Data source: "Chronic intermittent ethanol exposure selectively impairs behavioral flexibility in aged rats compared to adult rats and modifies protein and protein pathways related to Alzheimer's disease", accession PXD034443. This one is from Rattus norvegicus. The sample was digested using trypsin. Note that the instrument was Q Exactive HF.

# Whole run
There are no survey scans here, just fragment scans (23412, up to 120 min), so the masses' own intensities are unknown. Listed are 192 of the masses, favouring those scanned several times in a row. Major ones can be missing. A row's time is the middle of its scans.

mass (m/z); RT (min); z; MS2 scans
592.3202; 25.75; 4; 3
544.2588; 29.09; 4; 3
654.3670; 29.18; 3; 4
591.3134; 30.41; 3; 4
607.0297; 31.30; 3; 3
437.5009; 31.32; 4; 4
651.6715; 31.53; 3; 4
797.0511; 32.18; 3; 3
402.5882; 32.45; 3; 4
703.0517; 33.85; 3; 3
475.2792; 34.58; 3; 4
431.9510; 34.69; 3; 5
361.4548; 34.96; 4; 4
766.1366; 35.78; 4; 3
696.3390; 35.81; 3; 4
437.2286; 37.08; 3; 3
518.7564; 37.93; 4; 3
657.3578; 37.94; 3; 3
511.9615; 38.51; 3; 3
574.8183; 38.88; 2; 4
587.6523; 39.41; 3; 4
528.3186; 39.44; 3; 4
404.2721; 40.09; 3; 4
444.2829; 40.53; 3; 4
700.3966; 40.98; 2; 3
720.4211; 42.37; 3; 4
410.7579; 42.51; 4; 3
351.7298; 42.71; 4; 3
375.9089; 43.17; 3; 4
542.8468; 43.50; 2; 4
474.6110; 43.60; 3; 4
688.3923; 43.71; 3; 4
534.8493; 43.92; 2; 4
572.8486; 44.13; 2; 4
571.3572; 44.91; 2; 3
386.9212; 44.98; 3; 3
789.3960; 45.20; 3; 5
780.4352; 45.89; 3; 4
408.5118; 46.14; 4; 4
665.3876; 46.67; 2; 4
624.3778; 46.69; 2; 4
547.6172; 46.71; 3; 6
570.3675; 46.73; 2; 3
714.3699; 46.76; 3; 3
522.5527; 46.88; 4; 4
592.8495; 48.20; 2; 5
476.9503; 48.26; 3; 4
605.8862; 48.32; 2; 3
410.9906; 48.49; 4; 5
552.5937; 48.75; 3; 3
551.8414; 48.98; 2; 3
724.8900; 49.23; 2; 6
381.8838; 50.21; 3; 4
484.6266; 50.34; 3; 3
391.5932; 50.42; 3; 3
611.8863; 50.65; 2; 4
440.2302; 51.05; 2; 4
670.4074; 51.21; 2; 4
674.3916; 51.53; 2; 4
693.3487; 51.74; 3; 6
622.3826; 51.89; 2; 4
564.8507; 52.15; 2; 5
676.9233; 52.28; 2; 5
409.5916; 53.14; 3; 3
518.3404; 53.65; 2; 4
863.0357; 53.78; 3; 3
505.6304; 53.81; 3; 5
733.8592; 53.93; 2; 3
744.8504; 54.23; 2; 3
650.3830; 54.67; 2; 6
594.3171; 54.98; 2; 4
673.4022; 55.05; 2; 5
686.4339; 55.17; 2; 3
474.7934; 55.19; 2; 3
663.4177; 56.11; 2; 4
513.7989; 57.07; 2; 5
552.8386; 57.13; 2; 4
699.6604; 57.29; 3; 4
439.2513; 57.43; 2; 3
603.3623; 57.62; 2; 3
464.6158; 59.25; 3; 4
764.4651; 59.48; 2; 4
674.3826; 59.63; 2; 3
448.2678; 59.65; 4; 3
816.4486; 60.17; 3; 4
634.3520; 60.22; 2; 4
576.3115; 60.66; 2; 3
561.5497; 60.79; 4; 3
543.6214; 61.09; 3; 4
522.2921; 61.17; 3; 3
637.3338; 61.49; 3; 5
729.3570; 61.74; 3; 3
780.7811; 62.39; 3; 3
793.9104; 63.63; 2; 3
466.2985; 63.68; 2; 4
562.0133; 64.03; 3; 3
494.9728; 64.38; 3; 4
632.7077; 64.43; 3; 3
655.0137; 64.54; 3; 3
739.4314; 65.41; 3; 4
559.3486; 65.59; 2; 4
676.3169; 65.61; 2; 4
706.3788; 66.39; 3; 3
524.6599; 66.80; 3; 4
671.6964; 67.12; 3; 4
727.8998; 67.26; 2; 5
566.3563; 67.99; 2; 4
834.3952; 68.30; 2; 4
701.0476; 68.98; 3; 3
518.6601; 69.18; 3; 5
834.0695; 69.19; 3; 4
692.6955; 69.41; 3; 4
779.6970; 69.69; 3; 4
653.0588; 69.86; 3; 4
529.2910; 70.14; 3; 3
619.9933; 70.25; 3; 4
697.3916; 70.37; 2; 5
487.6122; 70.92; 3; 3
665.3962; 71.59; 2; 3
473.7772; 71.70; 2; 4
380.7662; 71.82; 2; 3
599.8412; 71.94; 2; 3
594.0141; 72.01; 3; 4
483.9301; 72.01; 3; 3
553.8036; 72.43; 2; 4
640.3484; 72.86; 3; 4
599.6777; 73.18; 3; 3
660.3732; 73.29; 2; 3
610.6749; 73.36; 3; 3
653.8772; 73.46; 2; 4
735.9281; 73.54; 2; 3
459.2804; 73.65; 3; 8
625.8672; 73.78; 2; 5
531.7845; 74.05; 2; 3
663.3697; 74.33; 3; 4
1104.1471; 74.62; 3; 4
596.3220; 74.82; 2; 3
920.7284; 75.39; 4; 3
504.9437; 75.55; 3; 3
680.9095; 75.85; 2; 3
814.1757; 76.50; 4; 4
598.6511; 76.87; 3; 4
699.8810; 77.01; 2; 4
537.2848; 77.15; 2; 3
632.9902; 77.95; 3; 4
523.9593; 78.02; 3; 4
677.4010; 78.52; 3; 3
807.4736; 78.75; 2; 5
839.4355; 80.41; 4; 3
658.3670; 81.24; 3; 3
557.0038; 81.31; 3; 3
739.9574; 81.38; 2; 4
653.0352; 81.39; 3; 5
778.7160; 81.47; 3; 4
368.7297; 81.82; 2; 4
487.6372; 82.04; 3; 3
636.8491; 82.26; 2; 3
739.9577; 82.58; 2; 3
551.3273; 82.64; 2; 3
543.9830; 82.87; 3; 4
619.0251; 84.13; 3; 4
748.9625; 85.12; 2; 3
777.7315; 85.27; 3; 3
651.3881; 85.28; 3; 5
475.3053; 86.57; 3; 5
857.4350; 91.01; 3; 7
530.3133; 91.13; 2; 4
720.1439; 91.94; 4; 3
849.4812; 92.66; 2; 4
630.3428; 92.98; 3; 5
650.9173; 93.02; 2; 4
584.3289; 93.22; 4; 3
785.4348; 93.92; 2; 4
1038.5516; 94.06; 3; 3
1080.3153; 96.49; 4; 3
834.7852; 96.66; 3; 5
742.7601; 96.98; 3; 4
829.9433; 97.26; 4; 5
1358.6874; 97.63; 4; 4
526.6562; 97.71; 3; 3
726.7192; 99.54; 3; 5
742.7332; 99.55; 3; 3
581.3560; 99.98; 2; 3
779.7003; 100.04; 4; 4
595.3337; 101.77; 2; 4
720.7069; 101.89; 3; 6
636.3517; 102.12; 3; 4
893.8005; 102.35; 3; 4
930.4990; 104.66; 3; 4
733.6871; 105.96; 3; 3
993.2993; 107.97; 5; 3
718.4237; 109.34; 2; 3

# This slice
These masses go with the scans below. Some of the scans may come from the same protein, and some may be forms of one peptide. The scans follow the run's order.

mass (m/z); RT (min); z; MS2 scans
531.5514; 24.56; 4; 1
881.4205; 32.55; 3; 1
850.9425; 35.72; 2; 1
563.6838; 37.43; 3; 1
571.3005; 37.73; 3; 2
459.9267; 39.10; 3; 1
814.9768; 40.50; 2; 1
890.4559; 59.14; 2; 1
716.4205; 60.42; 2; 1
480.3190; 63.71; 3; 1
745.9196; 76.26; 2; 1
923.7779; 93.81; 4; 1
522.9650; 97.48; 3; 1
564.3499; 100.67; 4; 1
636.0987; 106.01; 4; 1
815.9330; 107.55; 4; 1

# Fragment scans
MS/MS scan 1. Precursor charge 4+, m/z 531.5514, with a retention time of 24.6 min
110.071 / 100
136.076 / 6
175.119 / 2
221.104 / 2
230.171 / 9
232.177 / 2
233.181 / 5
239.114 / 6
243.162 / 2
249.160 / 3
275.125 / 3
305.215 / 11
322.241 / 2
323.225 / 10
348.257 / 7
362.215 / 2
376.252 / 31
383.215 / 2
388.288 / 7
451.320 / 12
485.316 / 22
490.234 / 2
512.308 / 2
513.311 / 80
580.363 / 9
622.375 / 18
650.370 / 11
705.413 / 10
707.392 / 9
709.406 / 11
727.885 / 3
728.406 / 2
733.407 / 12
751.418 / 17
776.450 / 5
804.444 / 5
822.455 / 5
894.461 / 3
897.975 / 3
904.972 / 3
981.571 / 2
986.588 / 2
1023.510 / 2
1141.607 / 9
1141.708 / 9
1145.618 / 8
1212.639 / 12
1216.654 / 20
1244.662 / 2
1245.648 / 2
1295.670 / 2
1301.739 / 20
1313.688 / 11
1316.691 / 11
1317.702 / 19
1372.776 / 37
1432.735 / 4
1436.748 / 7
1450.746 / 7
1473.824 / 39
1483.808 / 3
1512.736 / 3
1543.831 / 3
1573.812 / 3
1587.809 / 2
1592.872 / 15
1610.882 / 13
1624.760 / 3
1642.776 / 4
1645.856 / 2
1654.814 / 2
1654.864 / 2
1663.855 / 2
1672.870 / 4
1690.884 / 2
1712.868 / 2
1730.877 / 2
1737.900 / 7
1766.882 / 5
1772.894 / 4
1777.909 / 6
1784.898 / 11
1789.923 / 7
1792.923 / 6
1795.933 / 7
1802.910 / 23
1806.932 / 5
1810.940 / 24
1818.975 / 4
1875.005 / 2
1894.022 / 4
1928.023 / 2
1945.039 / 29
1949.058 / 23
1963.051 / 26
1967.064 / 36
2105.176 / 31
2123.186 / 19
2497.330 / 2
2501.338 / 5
Assigned peaks:
* 451.320 = y1 +K[TMTpro]
* 580.363 = y2 +E
* 709.406 = y3 +E
* 1141.708 = y4 +K[TMTpro]
* 1301.739 = y5 +C[Carbamidomethyl]
* 1372.776 = y6 +A
* 1473.824 = y7 +T
* 1610.882 = y8 +H
* 376.252 = b1 +[TMTpro]-A
* 513.311 = b2 +H
* 650.370 = b3 +H
* 751.418 = b4 +T
* 822.455 = b5 +A
* 1543.831 = b8 +C[Carbamidomethyl]K[TMTpro]E
* 1672.870 = b9 +E
* 728.406 = y7-H2O^2
* 1592.872 = y8-H2O
* 733.407 = b4-H2O
* 804.444 = b5-H2O
* 1654.864 = b9-H2O
* 348.257 = a1
* 485.316 = a2
* 622.375 = a3
* 2123.186 = parent
* 221.104 = int. HT-H2O
* 239.114 = int. HT
* 275.125 = int. HH
* 110.071 = immonium H
* 305.215 = intact tag
Leading candidate: [TMTpro]-AHHTAC[Carbamidomethyl]K[TMTpro]EEK[TMTpro] [0.99]
From: Protein kinase C and casein kinase substrate in neurons 2 protein (Pacsin2, Q9QY17)

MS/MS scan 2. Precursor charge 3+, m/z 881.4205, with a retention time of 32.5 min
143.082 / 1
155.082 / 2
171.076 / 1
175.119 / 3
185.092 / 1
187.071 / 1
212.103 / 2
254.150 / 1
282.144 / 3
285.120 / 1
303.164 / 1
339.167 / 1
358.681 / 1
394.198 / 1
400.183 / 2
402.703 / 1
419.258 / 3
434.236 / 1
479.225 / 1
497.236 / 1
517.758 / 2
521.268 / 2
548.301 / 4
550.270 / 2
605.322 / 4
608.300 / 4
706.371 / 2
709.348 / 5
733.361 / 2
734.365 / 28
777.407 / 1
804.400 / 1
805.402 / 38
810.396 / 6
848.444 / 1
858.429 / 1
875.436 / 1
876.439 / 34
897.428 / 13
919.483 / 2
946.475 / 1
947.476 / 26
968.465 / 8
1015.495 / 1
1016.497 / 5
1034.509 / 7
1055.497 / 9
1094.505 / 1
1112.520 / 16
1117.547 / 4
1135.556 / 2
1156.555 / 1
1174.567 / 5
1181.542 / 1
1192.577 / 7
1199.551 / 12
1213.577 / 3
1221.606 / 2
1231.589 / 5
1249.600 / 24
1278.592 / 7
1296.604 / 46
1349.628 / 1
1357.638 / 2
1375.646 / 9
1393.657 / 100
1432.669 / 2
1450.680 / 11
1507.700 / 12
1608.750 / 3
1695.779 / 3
Assigned peaks:
* 175.119 = y1 +R
* 434.236 = y4 +STA
* 521.268 = y5 +S
* 608.300 = y6 +S
* 709.348 = y7 +T
* 810.396 = y8 +T
* 897.428 = y9 +S
* 968.465 = y10 +A
* 1055.497 = y11 +S
* 1112.520 = y12 +G
* 1199.551 = y13 +S
* 1296.604 = y14 +P
* 1393.657 = y15 +P
* 1450.680 = y16 +G
* 1507.700 = y17 +G
* 1608.750 = y18 +T
* 1695.779 = y19 +S
* 419.258 = b1 +[TMTpro]-N
* 548.301 = b2 +E
* 605.322 = b3 +G
* 734.365 = b4 +E
* 805.402 = b5 +A
* 876.439 = b6 +A
* 947.476 = b7 +A
* 1034.509 = b8 +S
* 1135.556 = b9 +T
* 1192.577 = b10 +G
* 1249.600 = b11 +G
* 1094.505 = y12-H2O
* 1181.542 = y13-H2O
* 1278.592 = y14-H2O
* 1375.646 = y15-H2O
* 1432.669 = y16-H2O
* 858.429 = b6-H2O
* 1016.497 = b8-H2O
* 1117.547 = b9-H2O
* 1174.567 = b10-H2O
* 1231.589 = b11-H2O
* 706.371 = a4
* 777.407 = a5
* 848.444 = a6
* 919.483 = a7
* 1221.606 = a11
* 143.082 = int. AA
* 155.082 = int. GP
* 185.092 = int. PS
* 187.071 = int. EG
* 212.103 = int. GGP
* 282.144 = int. PPS
* 339.167 = int. GPPS
* 400.183 = int. PSGSA
* 497.236 = int. PPSGSA
Leading candidate: [TMTpro]-NEGEAAASTGGPPSGSASTTSSSTAR [0.99]
From: Cyclin-dependent kinase 5 activator (Cdk5r2, A6JVW4)

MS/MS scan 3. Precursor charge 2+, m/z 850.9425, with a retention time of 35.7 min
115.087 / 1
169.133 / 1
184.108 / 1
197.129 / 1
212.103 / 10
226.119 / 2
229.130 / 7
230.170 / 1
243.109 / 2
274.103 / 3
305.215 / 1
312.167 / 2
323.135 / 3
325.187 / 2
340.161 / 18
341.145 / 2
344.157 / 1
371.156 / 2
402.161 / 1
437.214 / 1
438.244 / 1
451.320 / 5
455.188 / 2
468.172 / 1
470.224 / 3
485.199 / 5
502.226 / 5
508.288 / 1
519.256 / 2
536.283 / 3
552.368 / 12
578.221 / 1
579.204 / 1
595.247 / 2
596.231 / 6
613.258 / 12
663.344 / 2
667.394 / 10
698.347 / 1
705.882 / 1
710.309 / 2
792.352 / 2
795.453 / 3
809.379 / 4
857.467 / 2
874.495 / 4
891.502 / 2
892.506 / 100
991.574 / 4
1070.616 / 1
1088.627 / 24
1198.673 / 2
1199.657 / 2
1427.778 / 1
Assigned peaks:
* 451.320 = y1 +K[TMTpro]
* 552.368 = y2 +T
* 667.394 = y3 +D
* 795.453 = y4 +Q
* 892.506 = y5 +P
* 991.574 = y6 +V
* 1088.627 = y7 +P
* 1427.778 = y10 +PNQ
* 274.103 = b3 +TGD
* 371.156 = b4 +P
* 485.199 = b5 +N
* 613.258 = b6 +Q
* 710.309 = b7 +P
* 809.379 = b8 +V
* 874.495 = y5-H2O
* 1070.616 = y7-H2O
* 1198.673 = y8-H2O
* 1199.657 = y8-NH3
* 705.882 = y10-NH3^2
* 468.172 = b5-NH3
* 595.247 = b6-H2O
* 596.231 = b6-NH3
* 792.352 = b8-NH3
* 169.133 = int. PV-CO
* 184.108 = int. PN-CO
* 197.129 = int. PV
* 212.103 = int. PN
* 226.119 = int. QP
* 243.109 = int. NQ
* 325.187 = int. QPV
* 340.161 = int. PNQ
* 341.145 = int. PQD
* 437.214 = int. PNQP
* 455.188 = int. DPNQ
* 536.283 = int. PNQPV
* 305.215 = intact tag
Leading candidate: TGDPNQPVPQDTK[TMTpro] [0.99]
From: Neuroligin-2 (Nlgn2, Q62888) (or a close relative)

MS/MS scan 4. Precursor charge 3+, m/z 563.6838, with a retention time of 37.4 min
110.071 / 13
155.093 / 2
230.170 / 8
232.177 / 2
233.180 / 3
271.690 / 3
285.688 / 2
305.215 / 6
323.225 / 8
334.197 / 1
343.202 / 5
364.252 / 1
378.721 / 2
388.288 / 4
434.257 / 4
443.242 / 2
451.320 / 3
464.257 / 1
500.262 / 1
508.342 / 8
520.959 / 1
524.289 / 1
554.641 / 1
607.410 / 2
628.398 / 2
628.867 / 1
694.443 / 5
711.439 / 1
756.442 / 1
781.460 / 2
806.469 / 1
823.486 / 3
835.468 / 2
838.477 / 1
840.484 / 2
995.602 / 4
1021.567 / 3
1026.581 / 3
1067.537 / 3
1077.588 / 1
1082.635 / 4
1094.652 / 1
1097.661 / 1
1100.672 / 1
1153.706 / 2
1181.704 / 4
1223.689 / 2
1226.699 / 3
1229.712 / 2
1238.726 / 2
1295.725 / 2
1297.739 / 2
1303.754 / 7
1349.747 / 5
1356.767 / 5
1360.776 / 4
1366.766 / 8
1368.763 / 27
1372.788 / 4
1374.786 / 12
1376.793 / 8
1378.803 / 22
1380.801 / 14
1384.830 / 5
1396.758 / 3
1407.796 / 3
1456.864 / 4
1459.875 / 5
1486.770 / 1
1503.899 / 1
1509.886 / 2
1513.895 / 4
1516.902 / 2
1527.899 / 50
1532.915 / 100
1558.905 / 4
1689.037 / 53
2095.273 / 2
Assigned peaks:
* 451.320 = y1 +K[TMTpro]
* 508.342 = y2 +G
* 607.410 = y3 +V
* 694.443 = y4 +S
* 823.486 = y5 +E
* 628.398 = y6^2 +K[TMTpro]
* 434.257 = b1 +[TMTpro]-E
* 995.602 = b3 +K[TMTpro]E
* 1082.635 = b4 +S
* 1181.704 = b5 +V
* 1238.726 = b6 +G
* 1153.706 = a5
* 1689.037 = parent
* 305.215 = intact tag
Leading candidate: [TMTpro]-EK[TMTpro]ESVGK[TMTpro] [0.90]
From: LIM domain and actin-binding protein 1 (Lima1, F1LR10)

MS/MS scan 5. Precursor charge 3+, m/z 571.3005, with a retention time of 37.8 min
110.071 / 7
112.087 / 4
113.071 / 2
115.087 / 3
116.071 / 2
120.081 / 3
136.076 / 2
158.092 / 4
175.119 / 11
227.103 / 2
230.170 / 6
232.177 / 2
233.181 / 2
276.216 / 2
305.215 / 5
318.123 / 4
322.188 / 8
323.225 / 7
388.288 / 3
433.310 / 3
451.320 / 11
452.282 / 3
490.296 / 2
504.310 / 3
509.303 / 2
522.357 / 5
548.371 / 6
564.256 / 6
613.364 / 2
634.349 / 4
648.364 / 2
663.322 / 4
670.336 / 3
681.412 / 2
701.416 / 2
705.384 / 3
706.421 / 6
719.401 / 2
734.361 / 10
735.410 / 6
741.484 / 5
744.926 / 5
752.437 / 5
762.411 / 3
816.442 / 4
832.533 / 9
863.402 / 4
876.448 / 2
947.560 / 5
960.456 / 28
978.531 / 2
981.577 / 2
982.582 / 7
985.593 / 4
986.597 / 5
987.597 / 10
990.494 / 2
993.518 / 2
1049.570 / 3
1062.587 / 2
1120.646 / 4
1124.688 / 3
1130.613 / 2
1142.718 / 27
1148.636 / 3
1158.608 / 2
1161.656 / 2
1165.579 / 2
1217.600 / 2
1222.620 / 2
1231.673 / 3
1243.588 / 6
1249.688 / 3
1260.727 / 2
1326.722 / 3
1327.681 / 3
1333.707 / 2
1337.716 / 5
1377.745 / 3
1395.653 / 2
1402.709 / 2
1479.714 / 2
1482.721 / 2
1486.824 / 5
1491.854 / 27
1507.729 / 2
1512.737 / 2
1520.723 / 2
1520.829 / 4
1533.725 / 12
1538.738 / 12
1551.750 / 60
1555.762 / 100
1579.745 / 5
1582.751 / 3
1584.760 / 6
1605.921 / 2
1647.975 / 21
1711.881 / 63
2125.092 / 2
Assigned peaks:
* 175.119 = y1 +R
* 564.256 = y4 +TQC[Carbamidomethyl]
* 663.322 = y5 +V
* 734.361 = y6 +A
* 863.402 = y7 +E
* 960.456 = y8 +P
* 452.282 = b1 +[TMTpro]-F
* 509.303 = b2 +G
* 752.437 = b4 +SR
* 978.531 = b6 +PE
* 1049.570 = b7 +A
* 1148.636 = b8 +V
* 1249.688 = b9 +T
* 1377.745 = b10 +Q
* 158.092 = y1-NH3
* 318.123 = y2-NH3
* 1243.588 = y11-NH3
* 735.410 = b4-NH3
* 1231.673 = b9-H2O
* 1120.646 = a8
* 1711.881 = parent
* 112.087 = immonium R-NH3
* 120.081 = immonium F
* 305.215 = intact tag
Leading candidate: [TMTpro]-FGSRPEAVTQC[Carbamidomethyl]R [0.99]
From: LIM domain and actin-binding protein 1 (Lima1, F1LR10)

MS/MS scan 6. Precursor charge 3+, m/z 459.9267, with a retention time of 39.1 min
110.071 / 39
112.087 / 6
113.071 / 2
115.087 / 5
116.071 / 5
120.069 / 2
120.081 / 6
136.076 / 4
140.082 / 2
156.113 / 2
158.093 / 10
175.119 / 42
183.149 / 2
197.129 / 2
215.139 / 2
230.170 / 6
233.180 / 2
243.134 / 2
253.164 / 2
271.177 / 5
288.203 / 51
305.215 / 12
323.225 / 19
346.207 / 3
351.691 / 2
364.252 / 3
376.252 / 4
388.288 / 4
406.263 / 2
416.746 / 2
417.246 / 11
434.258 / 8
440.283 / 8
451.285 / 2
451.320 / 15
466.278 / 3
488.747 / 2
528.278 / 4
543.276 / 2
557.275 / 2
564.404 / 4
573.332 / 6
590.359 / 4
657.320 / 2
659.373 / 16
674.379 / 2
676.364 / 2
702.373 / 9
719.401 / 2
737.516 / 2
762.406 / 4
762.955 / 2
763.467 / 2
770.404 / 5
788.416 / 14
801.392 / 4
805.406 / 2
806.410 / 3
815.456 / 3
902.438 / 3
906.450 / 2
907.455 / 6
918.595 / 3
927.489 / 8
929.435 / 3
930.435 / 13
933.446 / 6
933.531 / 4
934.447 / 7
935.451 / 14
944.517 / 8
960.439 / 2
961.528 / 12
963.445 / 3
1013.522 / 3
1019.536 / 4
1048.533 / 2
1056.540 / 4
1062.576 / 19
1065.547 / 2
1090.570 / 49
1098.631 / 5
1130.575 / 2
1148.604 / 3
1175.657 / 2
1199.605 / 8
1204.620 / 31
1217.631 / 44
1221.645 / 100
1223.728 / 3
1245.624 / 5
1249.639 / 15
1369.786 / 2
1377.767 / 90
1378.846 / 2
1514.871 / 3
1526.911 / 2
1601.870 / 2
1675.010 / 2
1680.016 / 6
Assigned peaks:
* 175.119 = y1 +R
* 288.203 = y2 +I
* 417.246 = y3 +E
* 659.373 = y5 +LE
* 788.416 = y6 +E
* 944.517 = y7 +R
* 434.258 = b1 +[TMTpro]-E
* 590.359 = b2 +R
* 719.401 = b3 +E
* 416.746 = b4^2 +L
* 961.528 = b5 +E
* 1090.570 = b6 +E
* 158.093 = y1-NH3
* 271.177 = y2-NH3
* 528.278 = y4-H2O
* 770.404 = y6-H2O
* 927.489 = y7-NH3
* 573.332 = b2-NH3
* 702.373 = b3-NH3
* 351.691 = b3-NH3^2
* 815.456 = b4-NH3
* 406.263 = a1
* 933.531 = a5
* 1062.576 = a6
* 1377.767 = parent
* 112.087 = immonium R-NH3
* 305.215 = intact tag
Leading candidate: [TMTpro]-ERELEEIR [0.80]; else [TMTpro]-ERELEELR [0.15]
These differ only by I and L, which have the same mass.
From: U4/U6.U5 tri-snRNP-associated protein 1 (Sart1, Q5XIW8)

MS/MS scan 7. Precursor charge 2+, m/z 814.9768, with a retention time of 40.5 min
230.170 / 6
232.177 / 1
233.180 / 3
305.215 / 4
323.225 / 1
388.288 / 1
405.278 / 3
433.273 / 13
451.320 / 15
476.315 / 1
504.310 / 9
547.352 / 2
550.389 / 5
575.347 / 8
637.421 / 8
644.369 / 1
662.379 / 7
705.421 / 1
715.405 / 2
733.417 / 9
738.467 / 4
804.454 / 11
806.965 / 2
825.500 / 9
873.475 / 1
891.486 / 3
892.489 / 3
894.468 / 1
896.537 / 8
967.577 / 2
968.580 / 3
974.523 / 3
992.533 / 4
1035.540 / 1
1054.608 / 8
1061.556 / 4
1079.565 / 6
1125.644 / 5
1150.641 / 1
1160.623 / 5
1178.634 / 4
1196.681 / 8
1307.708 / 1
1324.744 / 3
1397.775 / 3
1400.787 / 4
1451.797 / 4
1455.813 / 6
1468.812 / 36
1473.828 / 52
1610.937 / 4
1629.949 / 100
Assigned peaks:
* 451.320 = y1 +K[TMTpro]
* 550.389 = y2 +V
* 637.421 = y3 +S
* 738.467 = y4 +T
* 825.500 = y5 +S
* 896.537 = y6 +A
* 967.577 = y7 +A
* 1054.608 = y8 +S
* 1125.644 = y9 +A
* 1196.681 = y10 +A
* 433.273 = b1 +[TMTpro]-Q
* 504.310 = b2 +A
* 575.347 = b3 +A
* 662.379 = b4 +S
* 733.417 = b5 +A
* 804.454 = b6 +A
* 891.486 = b7 +S
* 992.533 = b8 +T
* 1079.565 = b9 +S
* 1178.634 = b10 +V
* 644.369 = b4-H2O
* 715.405 = b5-H2O
* 873.475 = b7-H2O
* 974.523 = b8-H2O
* 1061.556 = b9-H2O
* 1160.623 = b10-H2O
* 405.278 = a1
* 476.315 = a2
* 547.352 = a3
* 705.421 = a5
* 1150.641 = a10
* 305.215 = intact tag
* 892.489 = b7 13C
Leading candidate: [TMTpro]-QAASAASTSVK[TMTpro] [0.99]
From: NADH dehydrogenase [ubiquinone] 1 alpha subcomplex subunit 6 (Ndufa6, D4A3V2)

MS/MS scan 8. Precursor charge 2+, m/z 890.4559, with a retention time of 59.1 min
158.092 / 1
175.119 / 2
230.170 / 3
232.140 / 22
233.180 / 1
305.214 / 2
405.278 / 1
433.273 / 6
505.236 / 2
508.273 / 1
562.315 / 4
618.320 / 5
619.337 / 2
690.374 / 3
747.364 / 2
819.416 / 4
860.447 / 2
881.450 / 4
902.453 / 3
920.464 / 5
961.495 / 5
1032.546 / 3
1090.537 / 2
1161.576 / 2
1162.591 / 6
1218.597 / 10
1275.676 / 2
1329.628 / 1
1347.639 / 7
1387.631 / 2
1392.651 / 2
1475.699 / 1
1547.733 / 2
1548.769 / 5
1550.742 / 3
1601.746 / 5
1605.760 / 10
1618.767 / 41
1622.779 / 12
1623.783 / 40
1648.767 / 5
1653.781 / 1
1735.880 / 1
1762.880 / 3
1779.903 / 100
Assigned peaks:
* 175.119 = y1 +R
* 232.140 = y2 +G
* 505.236 = y5 +SAD
* 618.320 = y6 +L
* 747.364 = y7 +E
* 860.447 = y8 +L
* 961.495 = y9 +T
* 1090.537 = y10 +E
* 1161.576 = y11 +A
* 1218.597 = y12 +G
* 1347.639 = y13 +E
* 433.273 = b1 +[TMTpro]-Q
* 562.315 = b2 +E
* 619.337 = b3 +G
* 690.374 = b4 +A
* 819.416 = b5 +E
* 920.464 = b6 +T
* 1162.591 = b8 +LE
* 1275.676 = b9 +L
* 1548.769 = b12 +SAD
* 158.092 = y1-NH3
* 1329.628 = y13-H2O
* 902.453 = b6-H2O
* 405.278 = a1
* 881.450 = parent-H2O^2
* 1779.903 = parent
* 305.214 = intact tag
Leading candidate: [TMTpro]-QEGAETLELSADGR [0.99]
From: Vesicular glutamate transporter 1 (Slc17a7, Q62634)

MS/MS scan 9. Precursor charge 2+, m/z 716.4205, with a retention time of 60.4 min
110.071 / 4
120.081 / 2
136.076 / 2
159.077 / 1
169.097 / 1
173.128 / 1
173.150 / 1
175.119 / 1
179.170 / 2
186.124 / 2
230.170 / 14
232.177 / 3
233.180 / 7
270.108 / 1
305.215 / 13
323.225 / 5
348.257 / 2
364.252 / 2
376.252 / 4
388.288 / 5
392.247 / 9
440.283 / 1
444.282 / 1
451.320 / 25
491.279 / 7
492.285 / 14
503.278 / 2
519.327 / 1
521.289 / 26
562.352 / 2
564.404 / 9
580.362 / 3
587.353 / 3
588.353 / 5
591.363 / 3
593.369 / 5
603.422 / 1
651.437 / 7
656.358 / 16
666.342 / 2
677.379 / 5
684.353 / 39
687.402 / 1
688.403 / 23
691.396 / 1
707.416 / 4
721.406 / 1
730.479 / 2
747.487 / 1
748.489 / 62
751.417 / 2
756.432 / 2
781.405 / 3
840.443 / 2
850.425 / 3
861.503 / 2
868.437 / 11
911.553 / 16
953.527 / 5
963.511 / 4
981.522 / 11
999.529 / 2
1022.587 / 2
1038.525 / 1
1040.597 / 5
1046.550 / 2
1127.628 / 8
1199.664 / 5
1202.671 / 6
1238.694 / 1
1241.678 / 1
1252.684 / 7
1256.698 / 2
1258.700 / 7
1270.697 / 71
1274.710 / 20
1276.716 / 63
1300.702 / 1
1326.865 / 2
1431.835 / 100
Assigned peaks:
* 451.320 = y1 +K[TMTpro]
* 564.404 = y2 +L
* 651.437 = y3 +S
* 748.489 = y4 +P
* 911.553 = y5 +Y
* 1040.597 = y6 +E
* 392.247 = b1 +[TMTpro]-S
* 521.289 = b2 +E
* 684.353 = b3 +Y
* 781.405 = b4 +P
* 868.437 = b5 +S
* 981.522 = b6 +L
* 730.479 = y4-H2O
* 1022.587 = y6-H2O
* 503.278 = b2-H2O
* 666.342 = b3-H2O
* 850.425 = b5-H2O
* 963.511 = b6-H2O
* 364.252 = a1
* 656.358 = a3
* 840.443 = a5
* 953.527 = a6
* 707.416 = parent-H2O^2
* 1431.835 = parent
* 136.076 = immonium Y
* 305.215 = intact tag
Leading candidate: [TMTpro]-SEYPSLK[TMTpro] [0.99]
From: NPC intracellular cholesterol transporter 2 (Npc2, F7FJQ3)

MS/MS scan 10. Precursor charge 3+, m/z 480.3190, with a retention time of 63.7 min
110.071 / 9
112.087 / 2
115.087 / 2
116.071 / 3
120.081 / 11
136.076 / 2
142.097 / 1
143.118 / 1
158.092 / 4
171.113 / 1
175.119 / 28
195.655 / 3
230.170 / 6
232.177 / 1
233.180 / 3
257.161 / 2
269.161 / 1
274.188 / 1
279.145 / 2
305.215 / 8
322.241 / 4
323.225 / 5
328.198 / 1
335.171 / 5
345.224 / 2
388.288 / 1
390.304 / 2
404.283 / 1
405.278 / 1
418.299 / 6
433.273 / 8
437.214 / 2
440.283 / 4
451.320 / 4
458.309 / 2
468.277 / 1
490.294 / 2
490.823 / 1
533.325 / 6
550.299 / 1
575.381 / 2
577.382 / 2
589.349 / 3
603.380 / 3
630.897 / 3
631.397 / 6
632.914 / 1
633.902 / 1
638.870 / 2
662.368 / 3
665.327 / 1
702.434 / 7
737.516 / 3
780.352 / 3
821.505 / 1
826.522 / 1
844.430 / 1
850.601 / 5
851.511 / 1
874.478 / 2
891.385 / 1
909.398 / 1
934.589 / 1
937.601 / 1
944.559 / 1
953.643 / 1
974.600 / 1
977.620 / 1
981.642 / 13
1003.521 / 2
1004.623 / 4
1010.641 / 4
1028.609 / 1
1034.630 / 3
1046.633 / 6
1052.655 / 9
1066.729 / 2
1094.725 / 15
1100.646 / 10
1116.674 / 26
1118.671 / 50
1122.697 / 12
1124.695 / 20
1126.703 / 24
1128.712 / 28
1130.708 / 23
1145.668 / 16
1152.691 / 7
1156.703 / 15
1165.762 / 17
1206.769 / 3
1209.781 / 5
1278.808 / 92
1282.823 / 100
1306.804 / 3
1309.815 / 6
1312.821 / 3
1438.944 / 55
Assigned peaks:
* 175.119 = y1 +R
* 274.188 = y2 +V
* 345.224 = y3 +A
* 458.309 = y4 +L
* 589.349 = y5 +M
* 702.434 = y6 +L
* 737.516 = b1 +[TMTpro]-K[TMTpro]
* 850.601 = b2 +L
* 981.642 = b3 +M
* 1094.725 = b4 +L
* 1165.762 = b5 +A
* 632.914 = b6^2 +V
* 158.092 = y1-NH3
* 257.161 = y2-NH3
* 328.198 = y3-NH3
* 953.643 = a3
* 1066.729 = a4
* 1438.944 = parent
* 112.087 = immonium R-NH3
* 305.215 = intact tag
Leading candidate: [TMTpro]-K[TMTpro]LMLAVR [0.85]; else [TMTpro]-K[TMTpro]IMLAVR [0.05]
These differ only by I and L, which have the same mass.
From: Caskin-1 (Caskin1, Q8VHK2)

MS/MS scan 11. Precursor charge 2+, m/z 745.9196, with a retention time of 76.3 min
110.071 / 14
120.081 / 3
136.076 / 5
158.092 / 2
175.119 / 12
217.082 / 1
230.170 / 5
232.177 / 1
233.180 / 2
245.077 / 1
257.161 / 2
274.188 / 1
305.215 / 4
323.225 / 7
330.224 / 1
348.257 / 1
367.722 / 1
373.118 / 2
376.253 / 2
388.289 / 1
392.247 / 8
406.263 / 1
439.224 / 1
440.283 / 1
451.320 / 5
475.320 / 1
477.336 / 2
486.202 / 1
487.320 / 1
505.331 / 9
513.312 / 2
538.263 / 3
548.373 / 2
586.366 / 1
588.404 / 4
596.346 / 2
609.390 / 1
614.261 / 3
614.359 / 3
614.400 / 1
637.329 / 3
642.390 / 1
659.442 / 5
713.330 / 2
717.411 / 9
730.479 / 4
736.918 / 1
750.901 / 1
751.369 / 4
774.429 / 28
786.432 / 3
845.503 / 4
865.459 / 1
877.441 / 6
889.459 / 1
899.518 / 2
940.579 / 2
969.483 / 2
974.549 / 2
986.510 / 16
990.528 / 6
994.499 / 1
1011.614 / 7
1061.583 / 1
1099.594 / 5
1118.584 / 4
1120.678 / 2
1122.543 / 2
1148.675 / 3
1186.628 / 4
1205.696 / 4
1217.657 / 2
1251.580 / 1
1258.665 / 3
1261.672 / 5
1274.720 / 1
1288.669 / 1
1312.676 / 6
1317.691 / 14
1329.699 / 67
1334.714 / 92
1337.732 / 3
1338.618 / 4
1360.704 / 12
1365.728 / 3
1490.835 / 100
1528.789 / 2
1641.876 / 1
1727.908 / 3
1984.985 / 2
Assigned peaks:
* 175.119 = y1 +R
* 274.188 = y2 +V
* 614.400 = y5 +LQV
* 774.429 = y6 +C[Carbamidomethyl]
* 889.459 = y7 +D
* 986.510 = y8 +P
* 1099.594 = y9 +L
* 392.247 = b1 +[TMTpro]-S
* 505.331 = b2 +L
* 717.411 = b4 +PD
* 877.441 = b5 +C[Carbamidomethyl]
* 990.528 = b6 +L
* 1118.584 = b7 +Q
* 1217.657 = b8 +V
* 158.092 = y1-NH3
* 257.161 = y2-NH3
* 969.483 = y8-NH3
* 487.320 = b2-H2O
* 477.336 = a2
* 736.918 = parent-H2O^2
* 1490.835 = parent
* 373.118 = int. PDC[Carbamidomethyl]
* 486.202 = int. LPDC[Carbamidomethyl]
* 614.261 = int. PDC[Carbamidomethyl]LQ
* 713.330 = int. PDC[Carbamidomethyl]LQV
* 305.215 = intact tag
Leading candidate: [TMTpro]-SLPDC[Carbamidomethyl]LQVVR [0.99]
From: Ubiquitin-associated protein 1 (Ubap1, Q5XIS7)

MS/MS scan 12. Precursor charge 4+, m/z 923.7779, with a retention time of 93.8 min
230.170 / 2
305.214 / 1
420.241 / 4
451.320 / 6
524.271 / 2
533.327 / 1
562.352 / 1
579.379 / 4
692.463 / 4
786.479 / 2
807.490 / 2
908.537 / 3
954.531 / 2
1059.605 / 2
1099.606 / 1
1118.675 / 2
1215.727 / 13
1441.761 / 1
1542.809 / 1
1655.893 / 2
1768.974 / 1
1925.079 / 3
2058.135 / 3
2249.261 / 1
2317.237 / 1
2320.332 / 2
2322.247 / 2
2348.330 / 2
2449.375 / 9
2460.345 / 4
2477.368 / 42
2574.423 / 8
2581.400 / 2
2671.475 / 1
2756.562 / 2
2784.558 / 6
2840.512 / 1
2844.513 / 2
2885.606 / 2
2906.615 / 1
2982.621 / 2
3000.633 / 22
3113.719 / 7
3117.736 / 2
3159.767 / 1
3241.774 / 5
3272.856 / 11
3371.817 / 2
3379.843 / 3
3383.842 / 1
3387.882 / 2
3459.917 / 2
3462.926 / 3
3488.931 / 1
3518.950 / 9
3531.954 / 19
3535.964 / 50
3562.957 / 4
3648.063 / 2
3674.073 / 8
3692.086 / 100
Assigned peaks:
* 451.320 = y1 +K[TMTpro]
* 579.379 = y2 +Q
* 692.463 = y3 +L
* 807.490 = y4 +D
* 908.537 = y5 +T
* 1118.675 = y7 +PL
* 1215.727 = y8 +P
* 2906.615 = y23
* 3159.767 = y25 +PR
* 3272.856 = y26 +L
* 420.241 = b1 +[TMTpro]-D
* 533.327 = b2 +L
* 786.479 = b4 +PR
* 1099.606 = b7 +PSE
* 1441.761 = b10 +VNE
* 1542.809 = b11 +T
* 1655.893 = b12 +I
* 1768.974 = b13 +L
* 1925.079 = b14 +R
* 2249.261 = b17 +PLN
* 2348.330 = b18 +V
* 2477.368 = b19 +E
* 2574.423 = b20 +P
* 2671.475 = b21 +P
* 2784.558 = b22 +L
* 2885.606 = b23 +T
* 3000.633 = b24 +D
* 3113.719 = b25 +L
* 3241.774 = b26 +Q
* 562.352 = y2-NH3
* 954.531 = b14-NH3^2
* 1059.605 = b16-NH3^2
* 2460.345 = b19-NH3
* 2982.621 = b24-H2O
* 2320.332 = a18
* 2449.375 = a19
* 2756.562 = a22
* 3692.086 = parent
* 524.271 = int. PPLTD
* 305.214 = intact tag
Leading candidate: [TMTpro]-DLPRPSEVNETILRPLNVEPPLTDLQK[TMTpro] [0.99]
From: Cell division cycle 5-like protein (Cdc5l, O08837)

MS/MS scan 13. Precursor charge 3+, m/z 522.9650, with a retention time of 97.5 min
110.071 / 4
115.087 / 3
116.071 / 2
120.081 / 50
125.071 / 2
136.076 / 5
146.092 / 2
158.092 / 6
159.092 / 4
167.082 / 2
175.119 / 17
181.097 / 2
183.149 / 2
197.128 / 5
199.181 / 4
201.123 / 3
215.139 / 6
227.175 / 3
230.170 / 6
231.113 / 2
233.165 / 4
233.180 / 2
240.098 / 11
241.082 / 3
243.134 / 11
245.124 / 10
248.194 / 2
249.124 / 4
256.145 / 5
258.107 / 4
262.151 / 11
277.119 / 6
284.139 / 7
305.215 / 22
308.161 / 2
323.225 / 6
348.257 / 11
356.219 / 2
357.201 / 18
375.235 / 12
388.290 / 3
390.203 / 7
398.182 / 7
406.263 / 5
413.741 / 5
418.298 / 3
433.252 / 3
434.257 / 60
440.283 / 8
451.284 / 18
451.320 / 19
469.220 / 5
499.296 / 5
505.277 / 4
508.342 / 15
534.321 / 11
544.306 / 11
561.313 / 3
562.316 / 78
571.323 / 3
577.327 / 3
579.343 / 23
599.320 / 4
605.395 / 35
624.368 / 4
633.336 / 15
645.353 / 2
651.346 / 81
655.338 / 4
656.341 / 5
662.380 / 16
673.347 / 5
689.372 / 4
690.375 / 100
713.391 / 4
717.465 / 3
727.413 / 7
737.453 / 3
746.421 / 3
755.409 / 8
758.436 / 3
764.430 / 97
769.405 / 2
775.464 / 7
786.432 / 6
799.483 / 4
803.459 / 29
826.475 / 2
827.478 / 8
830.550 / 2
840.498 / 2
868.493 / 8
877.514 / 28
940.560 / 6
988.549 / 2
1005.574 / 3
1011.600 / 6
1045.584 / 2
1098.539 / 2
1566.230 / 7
Assigned peaks:
* 175.119 = y1 +R
* 262.151 = y2 +S
* 375.235 = y3 +L
* 651.346 = y5 +EF
* 764.430 = y6 +L
* 877.514 = y7 +L
* 1005.574 = y8 +Q
* 434.257 = b1 +[TMTpro]-E
* 562.316 = b2 +Q
* 690.375 = b3 +Q
* 803.459 = b4 +L
* 1045.584 = b6 +LE
* 158.092 = y1-NH3
* 245.124 = y2-NH3
* 505.277 = y4-NH3
* 633.336 = y5-H2O
* 746.421 = y6-H2O
* 988.549 = y8-NH3
* 544.306 = b2-H2O
* 673.347 = b3-NH3
* 786.432 = b4-NH3
* 406.263 = a1
* 534.321 = a2
* 662.380 = a3
* 775.464 = a4
* 199.181 = int. LL-CO
* 201.123 = int. LS
* 215.139 = int. LE-CO
* 227.175 = int. LL
* 243.134 = int. LE
* 249.124 = int. EF-CO
* 277.119 = int. EF
* 356.219 = int. LLE
* 390.203 = int. LEF
* 120.081 = immonium F
* 305.215 = intact tag
Leading candidate: [TMTpro]-EQQLLEFLSR [0.99]
From: Tetratricopeptide repeat protein 5 (Ttc5, Q5BK48)

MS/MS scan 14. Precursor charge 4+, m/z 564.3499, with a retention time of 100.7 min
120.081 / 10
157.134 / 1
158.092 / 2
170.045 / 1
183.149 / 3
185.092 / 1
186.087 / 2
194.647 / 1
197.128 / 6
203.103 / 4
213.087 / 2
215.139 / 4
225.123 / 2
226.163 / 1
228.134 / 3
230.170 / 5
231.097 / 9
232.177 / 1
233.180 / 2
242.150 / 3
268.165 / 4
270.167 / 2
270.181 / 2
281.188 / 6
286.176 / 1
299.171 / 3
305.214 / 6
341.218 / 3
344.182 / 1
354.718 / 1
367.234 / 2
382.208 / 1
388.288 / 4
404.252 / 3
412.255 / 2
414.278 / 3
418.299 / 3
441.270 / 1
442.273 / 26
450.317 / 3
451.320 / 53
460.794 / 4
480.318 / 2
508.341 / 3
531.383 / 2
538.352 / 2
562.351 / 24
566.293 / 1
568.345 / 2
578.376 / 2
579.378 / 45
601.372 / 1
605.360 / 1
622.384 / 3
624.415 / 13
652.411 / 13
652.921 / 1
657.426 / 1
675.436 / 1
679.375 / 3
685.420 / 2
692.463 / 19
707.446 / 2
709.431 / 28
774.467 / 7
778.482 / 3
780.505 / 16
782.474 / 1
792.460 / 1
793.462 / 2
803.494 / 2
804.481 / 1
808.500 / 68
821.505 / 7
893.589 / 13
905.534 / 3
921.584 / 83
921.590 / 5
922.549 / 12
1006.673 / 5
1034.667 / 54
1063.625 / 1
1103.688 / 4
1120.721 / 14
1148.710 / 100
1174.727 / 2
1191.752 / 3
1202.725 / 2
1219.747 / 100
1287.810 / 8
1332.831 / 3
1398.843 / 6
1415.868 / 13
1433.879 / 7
Assigned peaks:
* 451.320 = y1 +K[TMTpro]
* 226.163 = y1^2
* 579.378 = y2 +Q
* 692.463 = y3 +L
* 821.505 = y4 +E
* 922.549 = y5 +T
* 442.273 = b1 +[TMTpro]-H
* 270.167 = b2^2 +P
* 652.411 = b3 +I
* 709.431 = b4 +G
* 808.500 = b5 +V
* 921.584 = b6 +L
* 1034.667 = b7 +L
* 1148.710 = b8 +N
* 1219.747 = b9 +A
* 1332.831 = b10 +I
* 1433.879 = b11 +T
* 562.351 = y2-NH3
* 675.436 = y3-NH3
* 803.494 = y4-H2O
* 804.481 = y4-NH3
* 905.534 = y5-NH3
* 1202.725 = b9-NH3
* 601.372 = b9-H2O^2
* 1415.868 = b11-H2O
* 414.278 = a1
* 624.415 = a3
* 780.505 = a5
* 893.589 = a6
* 1006.673 = a7
* 1120.721 = a8
* 1191.752 = a9
* 158.092 = int. NA-CO
* 186.087 = int. NA
* 197.128 = int. IT-H2O
* 203.103 = int. TE-CO
* 213.087 = int. TE-H2O
* 215.139 = int. IT
* 228.134 = int. LN
* 231.097 = int. TE
* 242.150 = int. LQ
* 268.165 = int. PIG
* 270.181 = int. IGV
* 286.176 = int. AIT
* 299.171 = int. LNA
* 341.218 = int. LLN
* 344.182 = int. ITE
* 367.234 = int. PIGV
* 412.255 = int. LLNA
* 480.318 = int. PIGVL
* 305.214 = intact tag
Leading candidate: [TMTpro]-HPIGVLLNAITELQK[TMTpro] [0.99]
From: Protein MEMO1 (Memo1, Q4QQR9)

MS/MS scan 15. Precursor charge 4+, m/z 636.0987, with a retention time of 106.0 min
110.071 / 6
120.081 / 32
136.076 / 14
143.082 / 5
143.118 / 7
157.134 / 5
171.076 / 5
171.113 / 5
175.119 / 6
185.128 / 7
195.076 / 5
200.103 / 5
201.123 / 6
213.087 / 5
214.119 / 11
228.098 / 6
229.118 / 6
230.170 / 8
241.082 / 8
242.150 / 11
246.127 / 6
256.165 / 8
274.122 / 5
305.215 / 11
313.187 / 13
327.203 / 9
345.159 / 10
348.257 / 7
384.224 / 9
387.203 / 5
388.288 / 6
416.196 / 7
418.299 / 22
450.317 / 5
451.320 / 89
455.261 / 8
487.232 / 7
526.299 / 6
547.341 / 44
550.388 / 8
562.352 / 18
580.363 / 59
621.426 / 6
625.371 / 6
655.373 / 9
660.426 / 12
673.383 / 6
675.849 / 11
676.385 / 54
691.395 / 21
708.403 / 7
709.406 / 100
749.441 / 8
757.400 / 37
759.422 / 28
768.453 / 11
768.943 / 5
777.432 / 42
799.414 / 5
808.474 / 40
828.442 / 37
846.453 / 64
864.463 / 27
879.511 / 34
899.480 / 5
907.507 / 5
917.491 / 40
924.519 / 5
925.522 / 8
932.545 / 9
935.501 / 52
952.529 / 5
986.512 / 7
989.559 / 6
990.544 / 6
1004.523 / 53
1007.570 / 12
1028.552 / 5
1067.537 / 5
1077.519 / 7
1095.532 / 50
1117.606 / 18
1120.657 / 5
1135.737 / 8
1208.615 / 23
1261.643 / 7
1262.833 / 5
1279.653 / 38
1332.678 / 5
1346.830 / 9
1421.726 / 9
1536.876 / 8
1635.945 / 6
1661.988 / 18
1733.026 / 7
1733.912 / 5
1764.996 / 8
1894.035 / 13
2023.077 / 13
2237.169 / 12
Assigned peaks:
* 451.320 = y1 +K[TMTpro]
* 580.363 = y2 +E
* 709.406 = y3 +E
* 808.474 = y4 +V
* 879.511 = y5 +A
* 1007.570 = y6 +Q
* 1120.657 = y7 +L
* 418.299 = b1 +[TMTpro]-L
* 547.341 = b2 +E
* 676.385 = b3 +E
* 777.432 = b4 +T
* 864.463 = b5 +S
* 935.501 = b6 +A
* 1095.532 = b7 +C[Carbamidomethyl]
* 1208.615 = b8 +L
* 1279.653 = b9 +A
* 1421.726 = b11 +AA
* 1733.912 = b14 +LQA
* 562.352 = y2-H2O
* 691.395 = y3-H2O
* 989.559 = y6-H2O
* 990.544 = y6-NH3
* 759.422 = b4-H2O
* 846.453 = b5-H2O
* 917.491 = b6-H2O
* 1077.519 = b7-H2O
* 1261.643 = b9-H2O
* 1332.678 = b10-H2O
* 749.441 = a4
* 907.507 = a6
* 1067.537 = a7
* 143.082 = int. AA
* 143.118 = int. AV-CO
* 157.134 = int. LA-CO
* 171.113 = int. AV
* 185.128 = int. LA
* 200.103 = int. QA
* 201.123 = int. VE-CO
* 214.119 = int. AAA
* 229.118 = int. VE
* 242.150 = int. LQ
* 246.127 = int. C[Carbamidomethyl]L-CO
* 256.165 = int. LAA
* 274.122 = int. C[Carbamidomethyl]L
* 313.187 = int. ALQ
* 327.203 = int. LAAA
* 345.159 = int. AC[Carbamidomethyl]L
* 384.224 = int. AALQ
* 416.196 = int. AC[Carbamidomethyl]LA
* 305.215 = intact tag
Leading candidate: [TMTpro]-LEETSAC[Carbamidomethyl]LAAALQAVEEK[TMTpro] [0.99]
From: Caskin-1 (Caskin1, Q8VHK2)

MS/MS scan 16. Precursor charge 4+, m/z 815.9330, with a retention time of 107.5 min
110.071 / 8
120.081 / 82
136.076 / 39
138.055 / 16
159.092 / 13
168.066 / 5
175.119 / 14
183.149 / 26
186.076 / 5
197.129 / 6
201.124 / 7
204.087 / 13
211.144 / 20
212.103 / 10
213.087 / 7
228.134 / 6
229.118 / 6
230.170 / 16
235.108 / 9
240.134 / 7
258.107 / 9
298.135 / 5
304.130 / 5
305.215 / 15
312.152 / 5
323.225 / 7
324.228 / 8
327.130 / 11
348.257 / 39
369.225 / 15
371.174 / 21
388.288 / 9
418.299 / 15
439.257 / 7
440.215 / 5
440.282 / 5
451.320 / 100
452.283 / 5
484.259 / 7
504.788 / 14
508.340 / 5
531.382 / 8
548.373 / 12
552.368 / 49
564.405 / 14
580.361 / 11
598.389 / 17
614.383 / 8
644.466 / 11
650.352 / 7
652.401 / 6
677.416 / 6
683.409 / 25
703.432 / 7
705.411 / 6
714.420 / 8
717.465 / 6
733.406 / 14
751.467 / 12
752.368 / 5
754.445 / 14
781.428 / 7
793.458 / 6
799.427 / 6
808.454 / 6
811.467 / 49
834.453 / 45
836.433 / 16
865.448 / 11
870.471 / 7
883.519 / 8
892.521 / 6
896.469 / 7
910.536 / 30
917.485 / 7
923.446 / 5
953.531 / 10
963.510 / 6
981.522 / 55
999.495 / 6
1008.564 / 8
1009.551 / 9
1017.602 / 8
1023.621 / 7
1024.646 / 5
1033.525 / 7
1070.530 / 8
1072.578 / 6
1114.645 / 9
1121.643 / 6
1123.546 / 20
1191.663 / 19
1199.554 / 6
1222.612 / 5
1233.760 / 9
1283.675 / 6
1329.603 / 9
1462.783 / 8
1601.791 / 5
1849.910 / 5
Assigned peaks:
* 451.320 = y1 +K[TMTpro]
* 552.368 = y2 +T
* 683.409 = y3 +M
* 754.445 = y4 +A
* 811.467 = y5 +G
* 910.536 = y6 +V
* 1023.621 = y7 +I
* 1233.760 = y9 +PI
* 235.108 = b2 +YA
* 752.368 = b7
* 865.448 = b8 +I
* 1123.546 = b11 +SNG
* 1222.612 = b12 +V
* 793.458 = y5-H2O
* 892.521 = y6-H2O
* 304.130 = b3-H2O
* 1849.910 = b19-H2O
* 228.134 = int. VGA
* 324.228 = int. PII
* 371.174 = int. C[Carbamidomethyl]PI
* 484.259 = int. C[Carbamidomethyl]PII
* 136.076 = immonium Y
* 305.215 = intact tag
Leading candidate: YASILM[Oxidation]GISNGVGTLSGMVC[Carbamidomethyl]PIIVGAMTK[TMTpro] [0.95]
From: Vesicular glutamate transporter 1 (Slc17a7, Q62634) (or a close relative)

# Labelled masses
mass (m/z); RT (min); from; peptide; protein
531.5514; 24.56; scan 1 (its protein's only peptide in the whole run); [TMTpro]-AHHTAC[Carbamidomethyl]K[TMTpro]EEK[TMTpro]; Pacsin2 (rests on one peptide)
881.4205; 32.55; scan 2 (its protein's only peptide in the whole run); [TMTpro]-NEGEAAASTGGPPSGSASTTSSSTAR; Cdk5r2 (rests on one peptide)
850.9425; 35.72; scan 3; TGDPNQPVPQDTK[TMTpro]; Nlgn2 (or a close relative)
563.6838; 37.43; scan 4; [TMTpro]-EK[TMTpro]ESVGK[TMTpro]; Lima1
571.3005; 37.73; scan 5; [TMTpro]-FGSRPEAVTQC[Carbamidomethyl]R; Lima1
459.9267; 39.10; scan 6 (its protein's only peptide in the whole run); [TMTpro]-ERELEEIR (I or L uncertain); Sart1 (rests on one peptide)
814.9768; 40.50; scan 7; [TMTpro]-QAASAASTSVK[TMTpro]; Ndufa6
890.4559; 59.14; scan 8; [TMTpro]-QEGAETLELSADGR; Slc17a7
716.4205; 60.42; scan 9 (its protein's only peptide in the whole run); [TMTpro]-SEYPSLK[TMTpro]; Npc2 (rests on one peptide)
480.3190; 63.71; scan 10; [TMTpro]-K[TMTpro]LMLAVR; Caskin1
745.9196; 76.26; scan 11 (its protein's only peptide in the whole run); [TMTpro]-SLPDC[Carbamidomethyl]LQVVR; Ubap1 (rests on one peptide)
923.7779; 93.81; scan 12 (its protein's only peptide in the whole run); [TMTpro]-DLPRPSEVNETILRPLNVEPPLTDLQK[TMTpro]; Cdc5l (rests on one peptide)
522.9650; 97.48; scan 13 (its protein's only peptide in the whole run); [TMTpro]-EQQLLEFLSR; Ttc5 (rests on one peptide)
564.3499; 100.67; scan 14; [TMTpro]-HPIGVLLNAITELQK[TMTpro]; Memo1
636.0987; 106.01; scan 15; [TMTpro]-LEETSAC[Carbamidomethyl]LAAALQAVEEK[TMTpro]; Caskin1
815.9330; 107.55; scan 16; YASILM[Oxidation]GISNGVGTLSGMVC[Carbamidomethyl]PIIVGAMTK[TMTpro]; Slc17a7 (or a close relative)

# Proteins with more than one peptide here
- Scans 4 and 5: 2 peptides of LIM domain and actin-binding protein 1 (Lima1, F1LR10). These scans cover residues 130-141 and 642-648 of its 755 residues.
- Scans 8 and 16: 2 peptides of Vesicular glutamate transporter 1 (Slc17a7, Q62634). These scans cover residues 27-40 and 433-461 of its 560 residues. 1 of the peptides could also come from a close relative.
- Scans 10 and 15: 2 peptides of Caskin-1 (Caskin1, Q8VHK2). These scans cover residues 596-602 and 1371-1388 of its 1430 residues.